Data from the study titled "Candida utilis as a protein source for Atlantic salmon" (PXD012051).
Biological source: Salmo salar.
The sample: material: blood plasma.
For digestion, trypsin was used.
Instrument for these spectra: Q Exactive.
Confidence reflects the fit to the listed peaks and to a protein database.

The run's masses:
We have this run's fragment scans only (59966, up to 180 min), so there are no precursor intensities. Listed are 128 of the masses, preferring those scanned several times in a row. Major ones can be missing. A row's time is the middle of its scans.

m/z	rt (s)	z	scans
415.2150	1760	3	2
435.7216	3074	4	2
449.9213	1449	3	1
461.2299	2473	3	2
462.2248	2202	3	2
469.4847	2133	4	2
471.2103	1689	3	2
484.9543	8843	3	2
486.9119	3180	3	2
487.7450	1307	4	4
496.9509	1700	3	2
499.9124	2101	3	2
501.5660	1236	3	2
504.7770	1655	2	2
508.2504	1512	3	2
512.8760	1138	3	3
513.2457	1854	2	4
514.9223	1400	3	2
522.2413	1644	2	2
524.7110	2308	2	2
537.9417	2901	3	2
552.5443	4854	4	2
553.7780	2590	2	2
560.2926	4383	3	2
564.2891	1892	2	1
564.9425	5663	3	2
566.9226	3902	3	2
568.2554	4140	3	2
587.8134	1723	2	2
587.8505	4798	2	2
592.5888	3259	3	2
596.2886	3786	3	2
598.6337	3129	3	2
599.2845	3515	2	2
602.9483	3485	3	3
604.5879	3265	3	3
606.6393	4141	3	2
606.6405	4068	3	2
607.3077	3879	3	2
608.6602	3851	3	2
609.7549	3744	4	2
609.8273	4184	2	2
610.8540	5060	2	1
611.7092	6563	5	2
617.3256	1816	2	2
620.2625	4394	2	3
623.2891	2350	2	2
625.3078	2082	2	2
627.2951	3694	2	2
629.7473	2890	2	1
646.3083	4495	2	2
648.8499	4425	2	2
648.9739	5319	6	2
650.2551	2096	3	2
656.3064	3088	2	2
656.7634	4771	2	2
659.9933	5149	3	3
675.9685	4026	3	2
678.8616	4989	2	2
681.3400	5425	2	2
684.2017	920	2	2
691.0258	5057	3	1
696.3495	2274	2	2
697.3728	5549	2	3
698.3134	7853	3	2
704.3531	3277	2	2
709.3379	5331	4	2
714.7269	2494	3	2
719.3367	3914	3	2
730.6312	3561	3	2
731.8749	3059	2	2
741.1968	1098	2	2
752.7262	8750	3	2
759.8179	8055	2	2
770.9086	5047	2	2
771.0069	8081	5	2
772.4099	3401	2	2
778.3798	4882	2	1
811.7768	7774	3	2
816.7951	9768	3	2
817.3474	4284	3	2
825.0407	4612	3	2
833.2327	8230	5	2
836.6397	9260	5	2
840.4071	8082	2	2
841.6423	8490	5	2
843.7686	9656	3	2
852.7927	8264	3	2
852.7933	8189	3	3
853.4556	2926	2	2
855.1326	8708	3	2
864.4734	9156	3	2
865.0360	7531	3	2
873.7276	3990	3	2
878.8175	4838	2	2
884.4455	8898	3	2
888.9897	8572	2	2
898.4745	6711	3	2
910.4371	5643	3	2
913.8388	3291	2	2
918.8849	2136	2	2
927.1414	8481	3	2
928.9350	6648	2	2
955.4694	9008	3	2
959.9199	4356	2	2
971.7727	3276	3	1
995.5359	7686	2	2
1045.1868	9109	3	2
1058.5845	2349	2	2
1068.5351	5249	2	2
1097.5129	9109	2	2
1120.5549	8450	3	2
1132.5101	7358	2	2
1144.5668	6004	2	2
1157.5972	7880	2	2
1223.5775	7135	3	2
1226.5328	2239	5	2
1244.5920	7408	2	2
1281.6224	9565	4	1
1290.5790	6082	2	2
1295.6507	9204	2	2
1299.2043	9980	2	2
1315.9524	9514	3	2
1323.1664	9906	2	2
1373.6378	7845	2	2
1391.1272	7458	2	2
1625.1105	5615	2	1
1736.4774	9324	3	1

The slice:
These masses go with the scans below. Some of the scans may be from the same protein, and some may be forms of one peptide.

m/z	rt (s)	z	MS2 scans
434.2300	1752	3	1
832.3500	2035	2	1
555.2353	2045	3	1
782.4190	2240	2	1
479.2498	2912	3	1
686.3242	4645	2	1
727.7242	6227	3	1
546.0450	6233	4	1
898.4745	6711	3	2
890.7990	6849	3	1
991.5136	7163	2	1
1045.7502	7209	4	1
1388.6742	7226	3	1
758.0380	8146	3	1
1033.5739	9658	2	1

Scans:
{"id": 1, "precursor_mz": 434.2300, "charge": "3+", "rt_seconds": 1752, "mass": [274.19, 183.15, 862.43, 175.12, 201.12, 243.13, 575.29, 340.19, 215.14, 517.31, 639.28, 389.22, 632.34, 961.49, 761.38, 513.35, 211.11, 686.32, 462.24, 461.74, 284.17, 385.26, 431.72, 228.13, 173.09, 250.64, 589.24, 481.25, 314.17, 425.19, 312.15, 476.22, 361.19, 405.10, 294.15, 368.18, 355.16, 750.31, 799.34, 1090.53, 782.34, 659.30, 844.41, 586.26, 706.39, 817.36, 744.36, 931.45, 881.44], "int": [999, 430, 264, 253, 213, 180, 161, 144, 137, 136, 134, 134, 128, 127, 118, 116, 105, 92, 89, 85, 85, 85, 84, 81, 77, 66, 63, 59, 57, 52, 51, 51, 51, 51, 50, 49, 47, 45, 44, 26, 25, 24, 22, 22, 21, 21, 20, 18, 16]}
ID: PIEVTEDKDVR
ID confidence: 0.99
Lower-ranked matches: none
Protein: Complement C5 isoform X1 (c5, A0A1S3PRG9)
Explained peaks: {"175.12": "y1", "274.19": "y2", "389.22": "y3", "517.31": "y4", "632.34": "y5", "761.38": "y6", "862.43": "y7", "431.72": "y7^2+", "961.49": "y8", "481.25": "y8^2+", "1090.53": "y9", "340.19": "b3", "250.64": "y4-NH3^2+", "844.41": "y7-H2O", "183.15": "a2", "201.12": "internal VT", "215.14": "internal IE-CO", "243.13": "internal IE"}

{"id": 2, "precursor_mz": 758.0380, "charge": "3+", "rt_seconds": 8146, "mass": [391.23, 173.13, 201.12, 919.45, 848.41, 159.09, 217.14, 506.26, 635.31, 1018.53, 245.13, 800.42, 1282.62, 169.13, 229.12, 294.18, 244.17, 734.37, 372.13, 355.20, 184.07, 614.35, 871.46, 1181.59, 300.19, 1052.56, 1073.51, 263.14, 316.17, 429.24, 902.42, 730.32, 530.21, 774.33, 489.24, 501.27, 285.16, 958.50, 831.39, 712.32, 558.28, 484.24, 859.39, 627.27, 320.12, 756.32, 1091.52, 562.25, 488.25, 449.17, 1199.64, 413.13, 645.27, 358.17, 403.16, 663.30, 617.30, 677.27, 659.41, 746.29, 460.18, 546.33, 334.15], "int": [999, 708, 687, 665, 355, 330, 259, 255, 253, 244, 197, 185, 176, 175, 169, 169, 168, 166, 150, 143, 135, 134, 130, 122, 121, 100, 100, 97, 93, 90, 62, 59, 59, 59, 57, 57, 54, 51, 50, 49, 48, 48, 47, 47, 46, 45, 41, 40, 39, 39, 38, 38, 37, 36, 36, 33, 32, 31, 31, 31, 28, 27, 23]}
ID: SIVEEGDFITYVANVEDPFK
ID confidence: 0.99
Lower-ranked matches: none
Protein: Complement C5 isoform X1 (c5, A0A1S3PRG9)
Explained peaks: {"294.18": "y2", "391.23": "y3", "506.26": "y4", "635.31": "y5", "734.37": "y6", "848.41": "y7", "919.45": "y8", "1018.53": "y9", "1181.59": "y10", "1282.62": "y11", "201.12": "b2", "300.19": "b3", "429.24": "b4", "558.28": "b5", "730.32": "b7", "1091.52": "b10", "488.25": "y4-H2O", "489.24": "y4-NH3", "617.30": "y5-H2O", "831.39": "y7-NH3", "902.42": "y8-NH3", "712.32": "b7-H2O", "859.39": "b8-H2O", "1073.51": "b10-H2O", "173.13": "a2", "217.14": "internal PF-CO", "229.12": "internal VE", "245.13": "internal PF", "263.14": "internal YV", "285.16": "internal VAN", "320.12": "internal GDF", "449.17": "internal EGDF"}

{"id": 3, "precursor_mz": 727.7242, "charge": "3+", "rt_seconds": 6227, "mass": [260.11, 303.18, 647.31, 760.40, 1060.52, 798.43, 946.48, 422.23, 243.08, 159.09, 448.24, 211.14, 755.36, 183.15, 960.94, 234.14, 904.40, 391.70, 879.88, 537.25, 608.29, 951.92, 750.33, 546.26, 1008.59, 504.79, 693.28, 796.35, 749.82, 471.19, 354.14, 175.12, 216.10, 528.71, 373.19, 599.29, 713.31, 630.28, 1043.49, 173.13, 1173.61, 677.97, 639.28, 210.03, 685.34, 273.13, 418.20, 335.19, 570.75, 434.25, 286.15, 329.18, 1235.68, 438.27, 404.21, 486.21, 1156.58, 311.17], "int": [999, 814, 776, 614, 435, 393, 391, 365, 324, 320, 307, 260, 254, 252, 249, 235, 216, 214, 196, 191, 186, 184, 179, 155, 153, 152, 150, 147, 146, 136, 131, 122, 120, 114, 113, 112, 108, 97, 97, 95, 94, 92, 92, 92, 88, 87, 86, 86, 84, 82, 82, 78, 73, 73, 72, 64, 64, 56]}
ID: AKHNYALPIINWLTQDQR
ID confidence: 0.99
Lower-ranked matches: none
Protein: Complement C5 isoform X1 (c5, A0A1S3PRG9)
Explained peaks: {"175.12": "y1", "303.18": "y2", "418.20": "y3", "546.26": "y4", "647.31": "y5", "760.40": "y6", "946.48": "y7", "1060.52": "y8", "1173.61": "y9", "685.34": "b6", "798.43": "b7", "448.24": "b8^2+", "504.79": "b9^2+", "1235.68": "b11", "286.15": "y2-NH3", "630.28": "y5-NH3", "1043.49": "y8-NH3", "1156.58": "y9-NH3", "183.15": "internal LP-CO", "211.14": "internal LP", "438.27": "internal PIIN", "486.21": "internal HNYA", "159.09": "imm(W)"}

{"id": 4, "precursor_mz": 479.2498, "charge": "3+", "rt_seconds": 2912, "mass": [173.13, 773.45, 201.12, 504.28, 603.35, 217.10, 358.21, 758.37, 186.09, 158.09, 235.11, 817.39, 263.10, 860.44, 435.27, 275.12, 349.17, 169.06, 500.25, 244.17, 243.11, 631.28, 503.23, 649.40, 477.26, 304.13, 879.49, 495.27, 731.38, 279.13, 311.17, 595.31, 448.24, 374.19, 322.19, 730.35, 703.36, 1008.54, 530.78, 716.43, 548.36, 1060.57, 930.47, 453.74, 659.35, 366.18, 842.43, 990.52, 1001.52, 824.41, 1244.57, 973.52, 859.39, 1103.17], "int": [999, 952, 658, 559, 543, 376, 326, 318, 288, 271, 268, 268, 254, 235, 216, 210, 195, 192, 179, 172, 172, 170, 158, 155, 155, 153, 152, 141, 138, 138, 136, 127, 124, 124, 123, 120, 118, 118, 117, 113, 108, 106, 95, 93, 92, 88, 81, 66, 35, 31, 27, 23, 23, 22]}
ID: FDISIEVHHPNK
ID confidence: 0.99
Lower-ranked matches: none
Protein: Complement C5 isoform X1 (c5, A0A1S3PRG9)
Explained peaks: {"358.21": "y3", "495.27": "y4", "731.38": "y6", "860.44": "y7", "973.52": "y8", "1060.57": "y9", "530.78": "y9^2+", "263.10": "b2", "477.26": "y4-H2O", "842.43": "y7-H2O", "235.11": "a2"}
Probably co-isolated: GQGLVSLER (2+, m/z 479.77): b2 186.09, b3 243.11, y4 504.28, y5 603.35, y6 716.43, y7 773.45

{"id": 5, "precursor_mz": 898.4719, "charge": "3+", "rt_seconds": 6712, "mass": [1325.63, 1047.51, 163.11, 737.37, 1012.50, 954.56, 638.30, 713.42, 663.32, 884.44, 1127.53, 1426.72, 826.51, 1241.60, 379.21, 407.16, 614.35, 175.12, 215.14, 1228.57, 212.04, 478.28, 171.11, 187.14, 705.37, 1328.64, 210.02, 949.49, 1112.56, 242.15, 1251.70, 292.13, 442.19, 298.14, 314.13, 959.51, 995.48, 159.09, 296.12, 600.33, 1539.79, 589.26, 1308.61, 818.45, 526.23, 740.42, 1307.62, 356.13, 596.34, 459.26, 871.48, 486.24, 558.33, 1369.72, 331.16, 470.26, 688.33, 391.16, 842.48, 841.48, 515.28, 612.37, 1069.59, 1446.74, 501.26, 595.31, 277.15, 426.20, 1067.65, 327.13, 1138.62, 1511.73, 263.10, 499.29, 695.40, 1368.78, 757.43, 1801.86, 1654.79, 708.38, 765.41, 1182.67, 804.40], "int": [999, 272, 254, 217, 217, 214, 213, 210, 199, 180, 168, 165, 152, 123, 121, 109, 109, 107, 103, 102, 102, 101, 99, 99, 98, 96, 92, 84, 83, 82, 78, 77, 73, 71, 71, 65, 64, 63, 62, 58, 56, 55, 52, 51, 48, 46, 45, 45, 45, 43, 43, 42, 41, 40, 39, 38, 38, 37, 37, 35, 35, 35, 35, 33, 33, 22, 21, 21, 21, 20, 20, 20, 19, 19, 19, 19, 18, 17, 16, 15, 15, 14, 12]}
ID: ITGDKVVLQLDSVPTDQFVC[Carbamidomethyl]VGFR
ID confidence: 0.99
Lower-ranked matches: none
Protein: Complement C5 isoform X1 (c5, A0A1S3PRG9)
Explained peaks: {"175.12": "y1", "379.21": "y3", "478.28": "y4", "638.30": "y5", "737.37": "y6", "884.44": "y7", "1012.50": "y8", "1127.53": "y9", "1228.57": "y10", "1325.63": "y11", "663.32": "y11^2+", "1511.73": "y13", "215.14": "b2", "515.28": "b5", "614.35": "b6", "713.42": "b7", "826.51": "b8", "954.56": "b9", "1067.65": "b10", "1182.67": "b11", "1368.78": "b13", "995.48": "y8-NH3", "1307.62": "y11-H2O", "1308.61": "y11-NH3", "596.34": "b6-H2O", "695.40": "b7-H2O", "1251.70": "b12-H2O", "187.14": "a2", "242.15": "internal LQ", "296.12": "internal PTD-H2O", "314.13": "internal PTD", "391.16": "internal DQF", "442.19": "internal PTDQ", "470.26": "internal LQLD", "589.26": "internal PTDQF", "688.33": "internal PTDQFV"}

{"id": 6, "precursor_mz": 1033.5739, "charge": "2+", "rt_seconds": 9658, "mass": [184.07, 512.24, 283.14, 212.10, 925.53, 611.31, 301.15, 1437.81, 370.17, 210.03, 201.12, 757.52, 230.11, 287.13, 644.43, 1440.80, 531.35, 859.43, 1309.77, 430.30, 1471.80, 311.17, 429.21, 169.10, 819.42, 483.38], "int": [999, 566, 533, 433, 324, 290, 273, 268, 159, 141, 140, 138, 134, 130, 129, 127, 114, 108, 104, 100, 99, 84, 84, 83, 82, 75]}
ID: [Carbamyl]-VSAQTVETTSYVLLTGLIK
ID confidence: 0.90
Lower-ranked matches: none
Protein: Complement C5 isoform X1 (c5, A0A1S3PRG9)
Explained peaks: {"430.30": "y4", "531.35": "y5", "644.43": "y6", "757.52": "y7", "1437.81": "y13", "230.11": "b2", "301.15": "b3", "429.21": "b4", "859.43": "b8", "212.10": "b2-H2O", "283.14": "b3-H2O", "512.24": "b5-H2O", "611.31": "b6-H2O", "201.12": "internal TV", "287.13": "internal SAQ"}

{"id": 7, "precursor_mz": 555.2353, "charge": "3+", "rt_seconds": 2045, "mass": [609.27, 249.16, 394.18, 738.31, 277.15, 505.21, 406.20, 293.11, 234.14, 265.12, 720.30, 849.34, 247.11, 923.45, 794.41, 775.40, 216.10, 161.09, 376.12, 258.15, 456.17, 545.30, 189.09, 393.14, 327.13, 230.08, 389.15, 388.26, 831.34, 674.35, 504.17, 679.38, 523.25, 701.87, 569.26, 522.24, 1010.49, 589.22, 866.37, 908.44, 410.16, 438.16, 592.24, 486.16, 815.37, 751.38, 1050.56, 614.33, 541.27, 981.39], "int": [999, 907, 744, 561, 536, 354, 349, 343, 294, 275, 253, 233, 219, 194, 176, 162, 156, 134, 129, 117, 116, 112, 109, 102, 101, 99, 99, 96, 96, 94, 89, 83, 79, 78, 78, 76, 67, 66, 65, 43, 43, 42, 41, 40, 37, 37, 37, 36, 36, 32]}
ID: IYEYNDQESQC[Carbamidomethyl]SK
ID confidence: 0.99
Lower-ranked matches: none
Protein: Complement C5 isoform X1 (c5, A0A1S3PRG9)
Explained peaks: {"234.14": "y2", "394.18": "y3", "522.24": "y4", "609.27": "y5", "738.31": "y6", "866.37": "y7", "981.39": "y8", "277.15": "b2", "406.20": "b3", "569.26": "b4", "505.21": "y4-NH3", "592.24": "y5-NH3", "720.30": "y6-H2O", "849.34": "y7-NH3", "249.16": "a2", "541.27": "a4", "216.10": "internal SQ", "230.08": "internal ND", "265.12": "internal YE-CO", "293.11": "internal YE", "393.14": "internal YND", "438.16": "internal YEY-H2O", "456.17": "internal YEY"}

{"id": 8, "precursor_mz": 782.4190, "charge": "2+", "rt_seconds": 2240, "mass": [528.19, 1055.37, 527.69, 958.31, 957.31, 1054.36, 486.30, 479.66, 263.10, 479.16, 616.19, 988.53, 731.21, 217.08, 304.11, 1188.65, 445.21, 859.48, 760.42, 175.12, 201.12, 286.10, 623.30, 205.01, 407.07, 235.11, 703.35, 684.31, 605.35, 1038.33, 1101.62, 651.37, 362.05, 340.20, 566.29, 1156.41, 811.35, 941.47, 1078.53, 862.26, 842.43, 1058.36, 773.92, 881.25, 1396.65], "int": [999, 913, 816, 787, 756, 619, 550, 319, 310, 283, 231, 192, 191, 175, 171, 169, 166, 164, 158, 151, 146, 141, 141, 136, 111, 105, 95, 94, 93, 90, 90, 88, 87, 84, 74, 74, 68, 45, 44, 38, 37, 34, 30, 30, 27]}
Compared with scan 4, the neutral mass is about 128.10 Da heavier. Recurring here: scan 4's b2. Moved by the same mass: scan 4's y3 to 486.30 (y4 here), y6 to 859.48 (y7 here), y7 to 988.53 (y8 here), y8 to 1101.62 (y9 here), y9 to 1188.65 (y10 here).
ID: FDISIEVHHPNKK
ID confidence: 0.99
Lower-ranked matches: none
Protein: Complement C5 isoform X1 (c5, A0A1S3PRG9)
Explained peaks: {"486.30": "y4", "760.42": "y6", "859.48": "y7", "988.53": "y8", "1101.62": "y9", "1188.65": "y10", "651.37": "y11^2+", "263.10": "b2", "941.47": "b8", "1078.53": "b9", "445.21": "b4-H2O", "235.11": "a2", "773.92": "prec-NH3^2+", "340.20": "internal PNK"}

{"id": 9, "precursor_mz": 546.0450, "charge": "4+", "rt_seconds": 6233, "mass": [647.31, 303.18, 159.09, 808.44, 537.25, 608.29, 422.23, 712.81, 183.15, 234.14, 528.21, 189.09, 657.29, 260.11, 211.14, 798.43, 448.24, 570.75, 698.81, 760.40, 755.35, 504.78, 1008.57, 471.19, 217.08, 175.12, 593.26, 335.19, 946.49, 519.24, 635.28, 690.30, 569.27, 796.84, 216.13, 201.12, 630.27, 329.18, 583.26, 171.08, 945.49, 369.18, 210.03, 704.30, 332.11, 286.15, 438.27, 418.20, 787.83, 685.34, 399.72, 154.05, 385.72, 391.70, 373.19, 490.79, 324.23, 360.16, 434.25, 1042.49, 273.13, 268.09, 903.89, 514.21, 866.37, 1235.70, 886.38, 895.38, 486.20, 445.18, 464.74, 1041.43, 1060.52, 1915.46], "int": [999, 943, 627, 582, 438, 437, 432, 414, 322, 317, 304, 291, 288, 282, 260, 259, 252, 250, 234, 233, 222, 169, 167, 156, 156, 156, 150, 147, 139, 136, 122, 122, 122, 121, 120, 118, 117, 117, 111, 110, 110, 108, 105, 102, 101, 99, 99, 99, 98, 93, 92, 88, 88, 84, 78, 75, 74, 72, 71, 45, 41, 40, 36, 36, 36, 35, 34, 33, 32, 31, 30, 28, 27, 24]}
The same neutral mass as scan 3, at another charge and at about the same time. The peaks in common include scan 3's b11, y1, y2, y3, y5, y6, y7 and y8.
ID: AKHNYALPIINWLTQDQR
ID confidence: 0.99
Lower-ranked matches: none
Protein: Complement C5 isoform X1 (c5, A0A1S3PRG9)
Explained peaks: {"175.12": "y1", "303.18": "y2", "418.20": "y3", "647.31": "y5", "760.40": "y6", "946.49": "y7", "1060.52": "y8", "685.34": "b6", "798.43": "b7", "399.72": "b7^2+", "448.24": "b8^2+", "1008.57": "b9", "504.78": "b9^2+", "1235.70": "b11", "286.15": "y2-NH3", "324.23": "internal LPI", "438.27": "internal PIIN", "159.09": "imm(W)"}

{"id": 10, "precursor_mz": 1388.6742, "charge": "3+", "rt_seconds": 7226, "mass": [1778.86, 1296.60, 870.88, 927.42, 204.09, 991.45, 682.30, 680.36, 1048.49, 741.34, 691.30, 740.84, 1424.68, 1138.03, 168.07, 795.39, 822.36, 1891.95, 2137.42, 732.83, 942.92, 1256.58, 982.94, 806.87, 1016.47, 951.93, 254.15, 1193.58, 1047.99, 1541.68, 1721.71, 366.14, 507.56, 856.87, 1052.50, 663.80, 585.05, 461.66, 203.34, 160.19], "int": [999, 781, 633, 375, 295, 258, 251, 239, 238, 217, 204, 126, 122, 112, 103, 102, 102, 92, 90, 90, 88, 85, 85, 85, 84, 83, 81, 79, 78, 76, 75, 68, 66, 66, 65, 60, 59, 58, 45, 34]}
ID: YKPPPNEAFTDSSHTVMEIQLPTGVQPFQEDLNMFR
ID confidence: 0.90
Lower-ranked matches: none
Protein: Complement C5 isoform X1 (c5, A0A1S3PRG9)
Explained peaks: {"680.36": "y5", "795.39": "y6", "1052.50": "y8", "1296.60": "y10", "1424.68": "y11", "1778.86": "y15", "1891.95": "y16", "951.93": "b17^2+", "1016.47": "b18^2+", "1193.58": "b21^2+", "942.92": "b17-H2O^2+"}

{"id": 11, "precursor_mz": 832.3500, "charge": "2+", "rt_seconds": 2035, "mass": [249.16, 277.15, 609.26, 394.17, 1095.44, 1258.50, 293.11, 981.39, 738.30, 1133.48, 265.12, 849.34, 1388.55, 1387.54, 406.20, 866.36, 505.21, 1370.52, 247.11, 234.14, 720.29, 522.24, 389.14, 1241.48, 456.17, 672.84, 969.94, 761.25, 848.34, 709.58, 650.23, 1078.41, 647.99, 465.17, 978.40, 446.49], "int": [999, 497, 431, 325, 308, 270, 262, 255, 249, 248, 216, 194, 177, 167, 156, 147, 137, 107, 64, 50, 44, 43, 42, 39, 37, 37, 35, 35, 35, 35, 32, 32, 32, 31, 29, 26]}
The same neutral mass as scan 7, in a different charge state and at about the same time. The peaks in common include that scan's b3, y2, y3, y4, y5, y6, y7 and y8.
ID: IYEYNDQESQC[Carbamidomethyl]SK
ID confidence: 0.99
Lower-ranked matches: none
Protein: Complement C5 isoform X1 (c5, A0A1S3PRG9)
Explained peaks: {"234.14": "y2", "394.17": "y3", "522.24": "y4", "609.26": "y5", "738.30": "y6", "866.36": "y7", "981.39": "y8", "1095.44": "y9", "1258.50": "y10", "1387.54": "y11", "277.15": "b2", "406.20": "b3", "505.21": "y4-NH3", "720.29": "y6-H2O", "848.34": "y7-H2O", "849.34": "y7-NH3", "1078.41": "y9-NH3", "1241.48": "y10-NH3", "1370.52": "y11-NH3", "249.16": "a2", "265.12": "internal YE-CO", "293.11": "internal YE", "456.17": "internal YEY", "1388.55": "y11 isotope"}

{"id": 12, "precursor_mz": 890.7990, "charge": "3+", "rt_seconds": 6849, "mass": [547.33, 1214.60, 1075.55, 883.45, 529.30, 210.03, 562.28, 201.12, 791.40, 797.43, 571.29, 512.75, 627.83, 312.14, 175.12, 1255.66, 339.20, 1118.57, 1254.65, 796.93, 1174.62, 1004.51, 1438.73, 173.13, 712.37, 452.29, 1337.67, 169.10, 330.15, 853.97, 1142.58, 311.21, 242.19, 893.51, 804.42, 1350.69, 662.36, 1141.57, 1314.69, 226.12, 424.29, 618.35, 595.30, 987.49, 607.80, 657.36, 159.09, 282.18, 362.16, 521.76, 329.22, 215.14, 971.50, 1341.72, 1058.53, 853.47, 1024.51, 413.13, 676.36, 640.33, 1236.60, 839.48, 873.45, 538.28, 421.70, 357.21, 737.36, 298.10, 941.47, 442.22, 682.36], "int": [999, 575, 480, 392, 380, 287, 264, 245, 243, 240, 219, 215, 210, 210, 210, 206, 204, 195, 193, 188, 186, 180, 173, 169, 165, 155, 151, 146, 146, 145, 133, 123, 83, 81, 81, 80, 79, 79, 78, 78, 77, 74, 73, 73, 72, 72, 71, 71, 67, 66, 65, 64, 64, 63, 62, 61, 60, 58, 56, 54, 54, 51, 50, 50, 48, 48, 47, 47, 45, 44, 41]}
ID: IKSIVEEGDFITYVANVEDPFKR via the M+1 peak
ID confidence: 0.99
Lower-ranked matches: none
Protein: Complement C5 isoform X1 (c5, A0A1S3PRG9)
Explained peaks: {"175.12": "y1", "547.33": "y4", "662.36": "y5", "791.40": "y6", "1004.51": "y8", "1075.55": "y9", "538.28": "y9^2+", "1174.62": "y10", "1337.67": "y11", "1438.73": "y12", "1214.60": "y21^2+", "242.19": "b2", "329.22": "b3", "971.50": "b9", "1118.57": "b10", "873.45": "y7-NH3", "987.49": "y8-NH3", "1058.53": "y9-NH3", "311.21": "b3-H2O", "424.29": "b4-H2O", "1314.69": "b12-H2O"}

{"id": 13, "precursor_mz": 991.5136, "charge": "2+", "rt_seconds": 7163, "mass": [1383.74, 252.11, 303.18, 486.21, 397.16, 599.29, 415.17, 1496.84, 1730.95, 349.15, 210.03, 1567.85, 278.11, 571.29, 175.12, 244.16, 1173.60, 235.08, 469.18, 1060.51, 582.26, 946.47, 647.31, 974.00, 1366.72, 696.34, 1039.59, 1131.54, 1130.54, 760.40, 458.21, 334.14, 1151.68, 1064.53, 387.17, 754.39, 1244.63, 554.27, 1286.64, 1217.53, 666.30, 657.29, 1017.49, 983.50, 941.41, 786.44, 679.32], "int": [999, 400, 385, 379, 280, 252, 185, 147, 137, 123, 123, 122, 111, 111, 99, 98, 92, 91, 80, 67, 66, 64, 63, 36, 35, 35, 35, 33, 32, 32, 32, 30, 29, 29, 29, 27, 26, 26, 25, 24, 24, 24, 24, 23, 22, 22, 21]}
Against scan 3, the neutral mass is about 199.14 Da lighter. Shared peaks include scan 3's y1, y2, y5, y6, y7, y8 and y9. Moved by the same mass: that scan's b6 to 486.21 (b4 here), b7 to 599.29 (b5 here).
ID: HNYALPIINWLTQDQR
ID confidence: 0.98
Lower-ranked matches: none
Protein: Complement C5 isoform X1 (c5, A0A1S3PRG9)
Explained peaks: {"175.12": "y1", "303.18": "y2", "647.31": "y5", "760.40": "y6", "946.47": "y7", "1060.51": "y8", "1173.60": "y9", "1383.74": "y11", "1567.85": "y13", "252.11": "b2", "415.17": "b3", "486.21": "b4", "599.29": "b5", "1366.72": "y11-NH3", "235.08": "b2-NH3", "397.16": "b3-H2O", "469.18": "b4-NH3", "582.26": "b5-NH3", "679.32": "b6-NH3", "387.17": "a3", "458.21": "a4", "571.29": "a5", "278.11": "internal NY", "349.15": "internal NYA"}

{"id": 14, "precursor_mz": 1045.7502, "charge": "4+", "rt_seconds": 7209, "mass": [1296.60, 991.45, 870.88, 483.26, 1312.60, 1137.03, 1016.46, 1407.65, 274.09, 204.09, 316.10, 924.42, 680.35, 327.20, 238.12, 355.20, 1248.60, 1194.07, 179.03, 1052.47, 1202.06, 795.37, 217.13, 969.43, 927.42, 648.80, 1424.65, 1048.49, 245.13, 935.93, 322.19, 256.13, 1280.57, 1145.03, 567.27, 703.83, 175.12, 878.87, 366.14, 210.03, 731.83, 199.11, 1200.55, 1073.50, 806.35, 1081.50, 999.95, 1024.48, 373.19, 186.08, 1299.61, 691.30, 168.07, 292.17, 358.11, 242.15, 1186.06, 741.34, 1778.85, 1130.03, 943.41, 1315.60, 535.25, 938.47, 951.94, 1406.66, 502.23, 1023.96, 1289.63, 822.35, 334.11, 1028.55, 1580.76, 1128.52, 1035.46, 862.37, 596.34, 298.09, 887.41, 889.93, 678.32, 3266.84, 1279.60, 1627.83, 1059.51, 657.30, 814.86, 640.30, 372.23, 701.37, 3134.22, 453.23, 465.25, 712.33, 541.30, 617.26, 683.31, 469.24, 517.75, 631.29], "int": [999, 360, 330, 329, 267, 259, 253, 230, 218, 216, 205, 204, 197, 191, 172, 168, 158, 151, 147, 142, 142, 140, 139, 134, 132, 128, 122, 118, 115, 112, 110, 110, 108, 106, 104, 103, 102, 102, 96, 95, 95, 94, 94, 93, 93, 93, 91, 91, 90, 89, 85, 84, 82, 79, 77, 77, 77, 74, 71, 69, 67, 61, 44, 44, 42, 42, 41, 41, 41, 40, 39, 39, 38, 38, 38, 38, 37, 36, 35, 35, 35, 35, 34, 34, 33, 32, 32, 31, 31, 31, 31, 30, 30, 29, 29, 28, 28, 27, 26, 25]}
Compared with scan 10, the neutral mass is about 15.97 Da heavier. Shared peaks include that scan's y5, y6, y8, y10, y11 and y15.
ID: YKPPPNEAFTDSSHTVM[Oxidation]EIQLPTGVQPFQEDLNMFR
ID confidence: 0.90
Lower-ranked matches: none
Protein: Complement C5 isoform X1 (c5, A0A1S3PRG9)
Explained peaks: {"175.12": "y1", "322.19": "y2", "453.23": "y3", "567.27": "y4", "680.35": "y5", "795.37": "y6", "924.42": "y7", "1052.47": "y8", "1296.60": "y10", "648.80": "y10^2+", "1424.65": "y11", "1580.76": "y13", "1778.85": "y15", "889.93": "y15^2+", "292.17": "b2", "640.30": "b17^3+", "1024.48": "b18^2+", "683.31": "b18^3+", "1145.03": "b20^2+", "1035.46": "y8-NH3", "517.75": "y8-H2O^2+", "1279.60": "y10-NH3", "1406.66": "y11-H2O", "1407.65": "y11-NH3", "703.83": "y11-H2O^2+", "469.24": "b4-NH3", "1128.52": "b10-NH3", "238.12": "internal PTG-H2O", "256.13": "internal PTG", "355.20": "internal PTGV", "373.19": "internal QPF", "483.26": "internal PTGVQ", "502.23": "internal PFQE", "535.25": "internal PPPNE", "617.26": "internal PFQED"}

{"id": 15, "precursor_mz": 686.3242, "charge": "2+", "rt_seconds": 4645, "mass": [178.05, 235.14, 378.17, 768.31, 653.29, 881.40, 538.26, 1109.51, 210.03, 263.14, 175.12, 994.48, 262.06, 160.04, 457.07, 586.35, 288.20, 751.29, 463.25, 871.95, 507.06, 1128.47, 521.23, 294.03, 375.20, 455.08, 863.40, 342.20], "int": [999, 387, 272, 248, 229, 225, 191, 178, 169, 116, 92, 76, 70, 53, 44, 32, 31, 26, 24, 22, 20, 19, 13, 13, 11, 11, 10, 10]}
ID: YVDILN[Deamidated]DYAER
ID confidence: 0.99
Lower-ranked matches: none
Protein: Complement C5 isoform X1 (c5, A0A1S3PRG9)
Explained peaks: {"175.12": "y1", "375.20": "y3", "538.26": "y4", "653.29": "y5", "768.31": "y6", "881.40": "y7", "994.48": "y8", "1109.51": "y9", "263.14": "b2", "378.17": "b3", "521.23": "y4-NH3", "751.29": "y6-NH3", "863.40": "y7-H2O", "235.14": "a2", "342.20": "internal DIL"}

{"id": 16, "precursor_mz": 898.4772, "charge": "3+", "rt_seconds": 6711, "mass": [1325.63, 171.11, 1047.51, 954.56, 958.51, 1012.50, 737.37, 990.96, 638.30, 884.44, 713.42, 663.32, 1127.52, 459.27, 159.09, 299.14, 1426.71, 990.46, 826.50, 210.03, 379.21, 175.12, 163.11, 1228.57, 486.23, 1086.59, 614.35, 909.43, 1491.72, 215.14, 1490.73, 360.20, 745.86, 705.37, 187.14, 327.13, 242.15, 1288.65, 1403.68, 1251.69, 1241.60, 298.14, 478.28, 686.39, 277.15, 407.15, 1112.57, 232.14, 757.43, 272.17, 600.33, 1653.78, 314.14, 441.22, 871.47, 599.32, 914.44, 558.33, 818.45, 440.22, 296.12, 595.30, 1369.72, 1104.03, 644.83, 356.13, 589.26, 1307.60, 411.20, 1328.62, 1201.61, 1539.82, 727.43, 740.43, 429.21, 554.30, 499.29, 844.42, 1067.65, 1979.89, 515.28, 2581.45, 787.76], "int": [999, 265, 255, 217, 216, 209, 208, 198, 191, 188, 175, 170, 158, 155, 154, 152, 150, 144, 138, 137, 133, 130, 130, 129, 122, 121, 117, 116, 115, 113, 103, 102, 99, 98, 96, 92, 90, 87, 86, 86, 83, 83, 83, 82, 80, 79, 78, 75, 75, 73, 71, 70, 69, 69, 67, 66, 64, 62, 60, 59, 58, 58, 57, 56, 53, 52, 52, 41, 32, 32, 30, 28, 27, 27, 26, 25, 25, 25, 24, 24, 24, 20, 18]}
The same precursor as scan 5 and at about the same time. The peaks in common include scan 5's y5, y6, y7, y8, y9, y10, y11 and y11^2+.
ID: ITGDKVVLQLDSVPTDQFVC[Carbamidomethyl]VGFR
ID confidence: 0.90
Lower-ranked matches: none
Protein: Complement C5 isoform X1 (c5, A0A1S3PRG9)
Explained peaks: {"175.12": "y1", "379.21": "y3", "478.28": "y4", "638.30": "y5", "737.37": "y6", "884.44": "y7", "1012.50": "y8", "1127.52": "y9", "1228.57": "y10", "1325.63": "y11", "663.32": "y11^2+", "215.14": "b2", "515.28": "b5", "614.35": "b6", "713.42": "b7", "826.50": "b8", "954.56": "b9", "1067.65": "b10", "1307.60": "y11-H2O", "1251.69": "b12-H2O", "187.14": "a2", "242.15": "internal LQ", "296.12": "internal PTD-H2O", "314.14": "internal PTD", "589.26": "internal PTDQF"}

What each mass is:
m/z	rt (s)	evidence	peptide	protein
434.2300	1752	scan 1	PIEVTEDKDVR	Complement C5 isoform X1 (A0A1S3PRG9)
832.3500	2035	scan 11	IYEYNDQESQC[Carbamidomethyl]SK	Complement C5 isoform X1 (A0A1S3PRG9)
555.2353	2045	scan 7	IYEYNDQESQC[Carbamidomethyl]SK	Complement C5 isoform X1 (A0A1S3PRG9)
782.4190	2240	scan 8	FDISIEVHHPNKK	Complement C5 isoform X1 (A0A1S3PRG9)
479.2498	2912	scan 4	FDISIEVHHPNK	Complement C5 isoform X1 (A0A1S3PRG9)
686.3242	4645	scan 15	YVDILN[Deamidated]DYAER	Complement C5 isoform X1 (A0A1S3PRG9)
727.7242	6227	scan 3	AKHNYALPIINWLTQDQR	Complement C5 isoform X1 (A0A1S3PRG9)
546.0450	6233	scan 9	AKHNYALPIINWLTQDQR	Complement C5 isoform X1 (A0A1S3PRG9)
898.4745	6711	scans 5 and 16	ITGDKVVLQLDSVPTDQFVC[Carbamidomethyl]VGFR	Complement C5 isoform X1 (A0A1S3PRG9)
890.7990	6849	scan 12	IKSIVEEGDFITYVANVEDPFKR via the M+1 peak	Complement C5 isoform X1 (A0A1S3PRG9)
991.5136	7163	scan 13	HNYALPIINWLTQDQR	Complement C5 isoform X1 (A0A1S3PRG9)
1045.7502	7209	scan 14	YKPPPNEAFTDSSHTVM[Oxidation]EIQLPTGVQPFQEDLNMFR	Complement C5 isoform X1 (A0A1S3PRG9)
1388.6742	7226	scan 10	YKPPPNEAFTDSSHTVMEIQLPTGVQPFQEDLNMFR	Complement C5 isoform X1 (A0A1S3PRG9)
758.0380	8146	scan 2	SIVEEGDFITYVANVEDPFK	Complement C5 isoform X1 (A0A1S3PRG9)
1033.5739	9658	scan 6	[Carbamyl]-VSAQTVETTSYVLLTGLIK	Complement C5 isoform X1 (A0A1S3PRG9)

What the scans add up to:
- Scans 1, 2, 3, 4, 5, 6, 7, 8, 9, 10, 11, 12, 13, 14, 15 and 16: 12 peptides of Complement C5 isoform X1 (c5, A0A1S3PRG9). These scans cover residues 1258-1294, 1353-1363, 1393-1405, 1422-1457, 1469-1492, 1509-1521, 1580-1602 and 1676-1686 of its 1692 residues.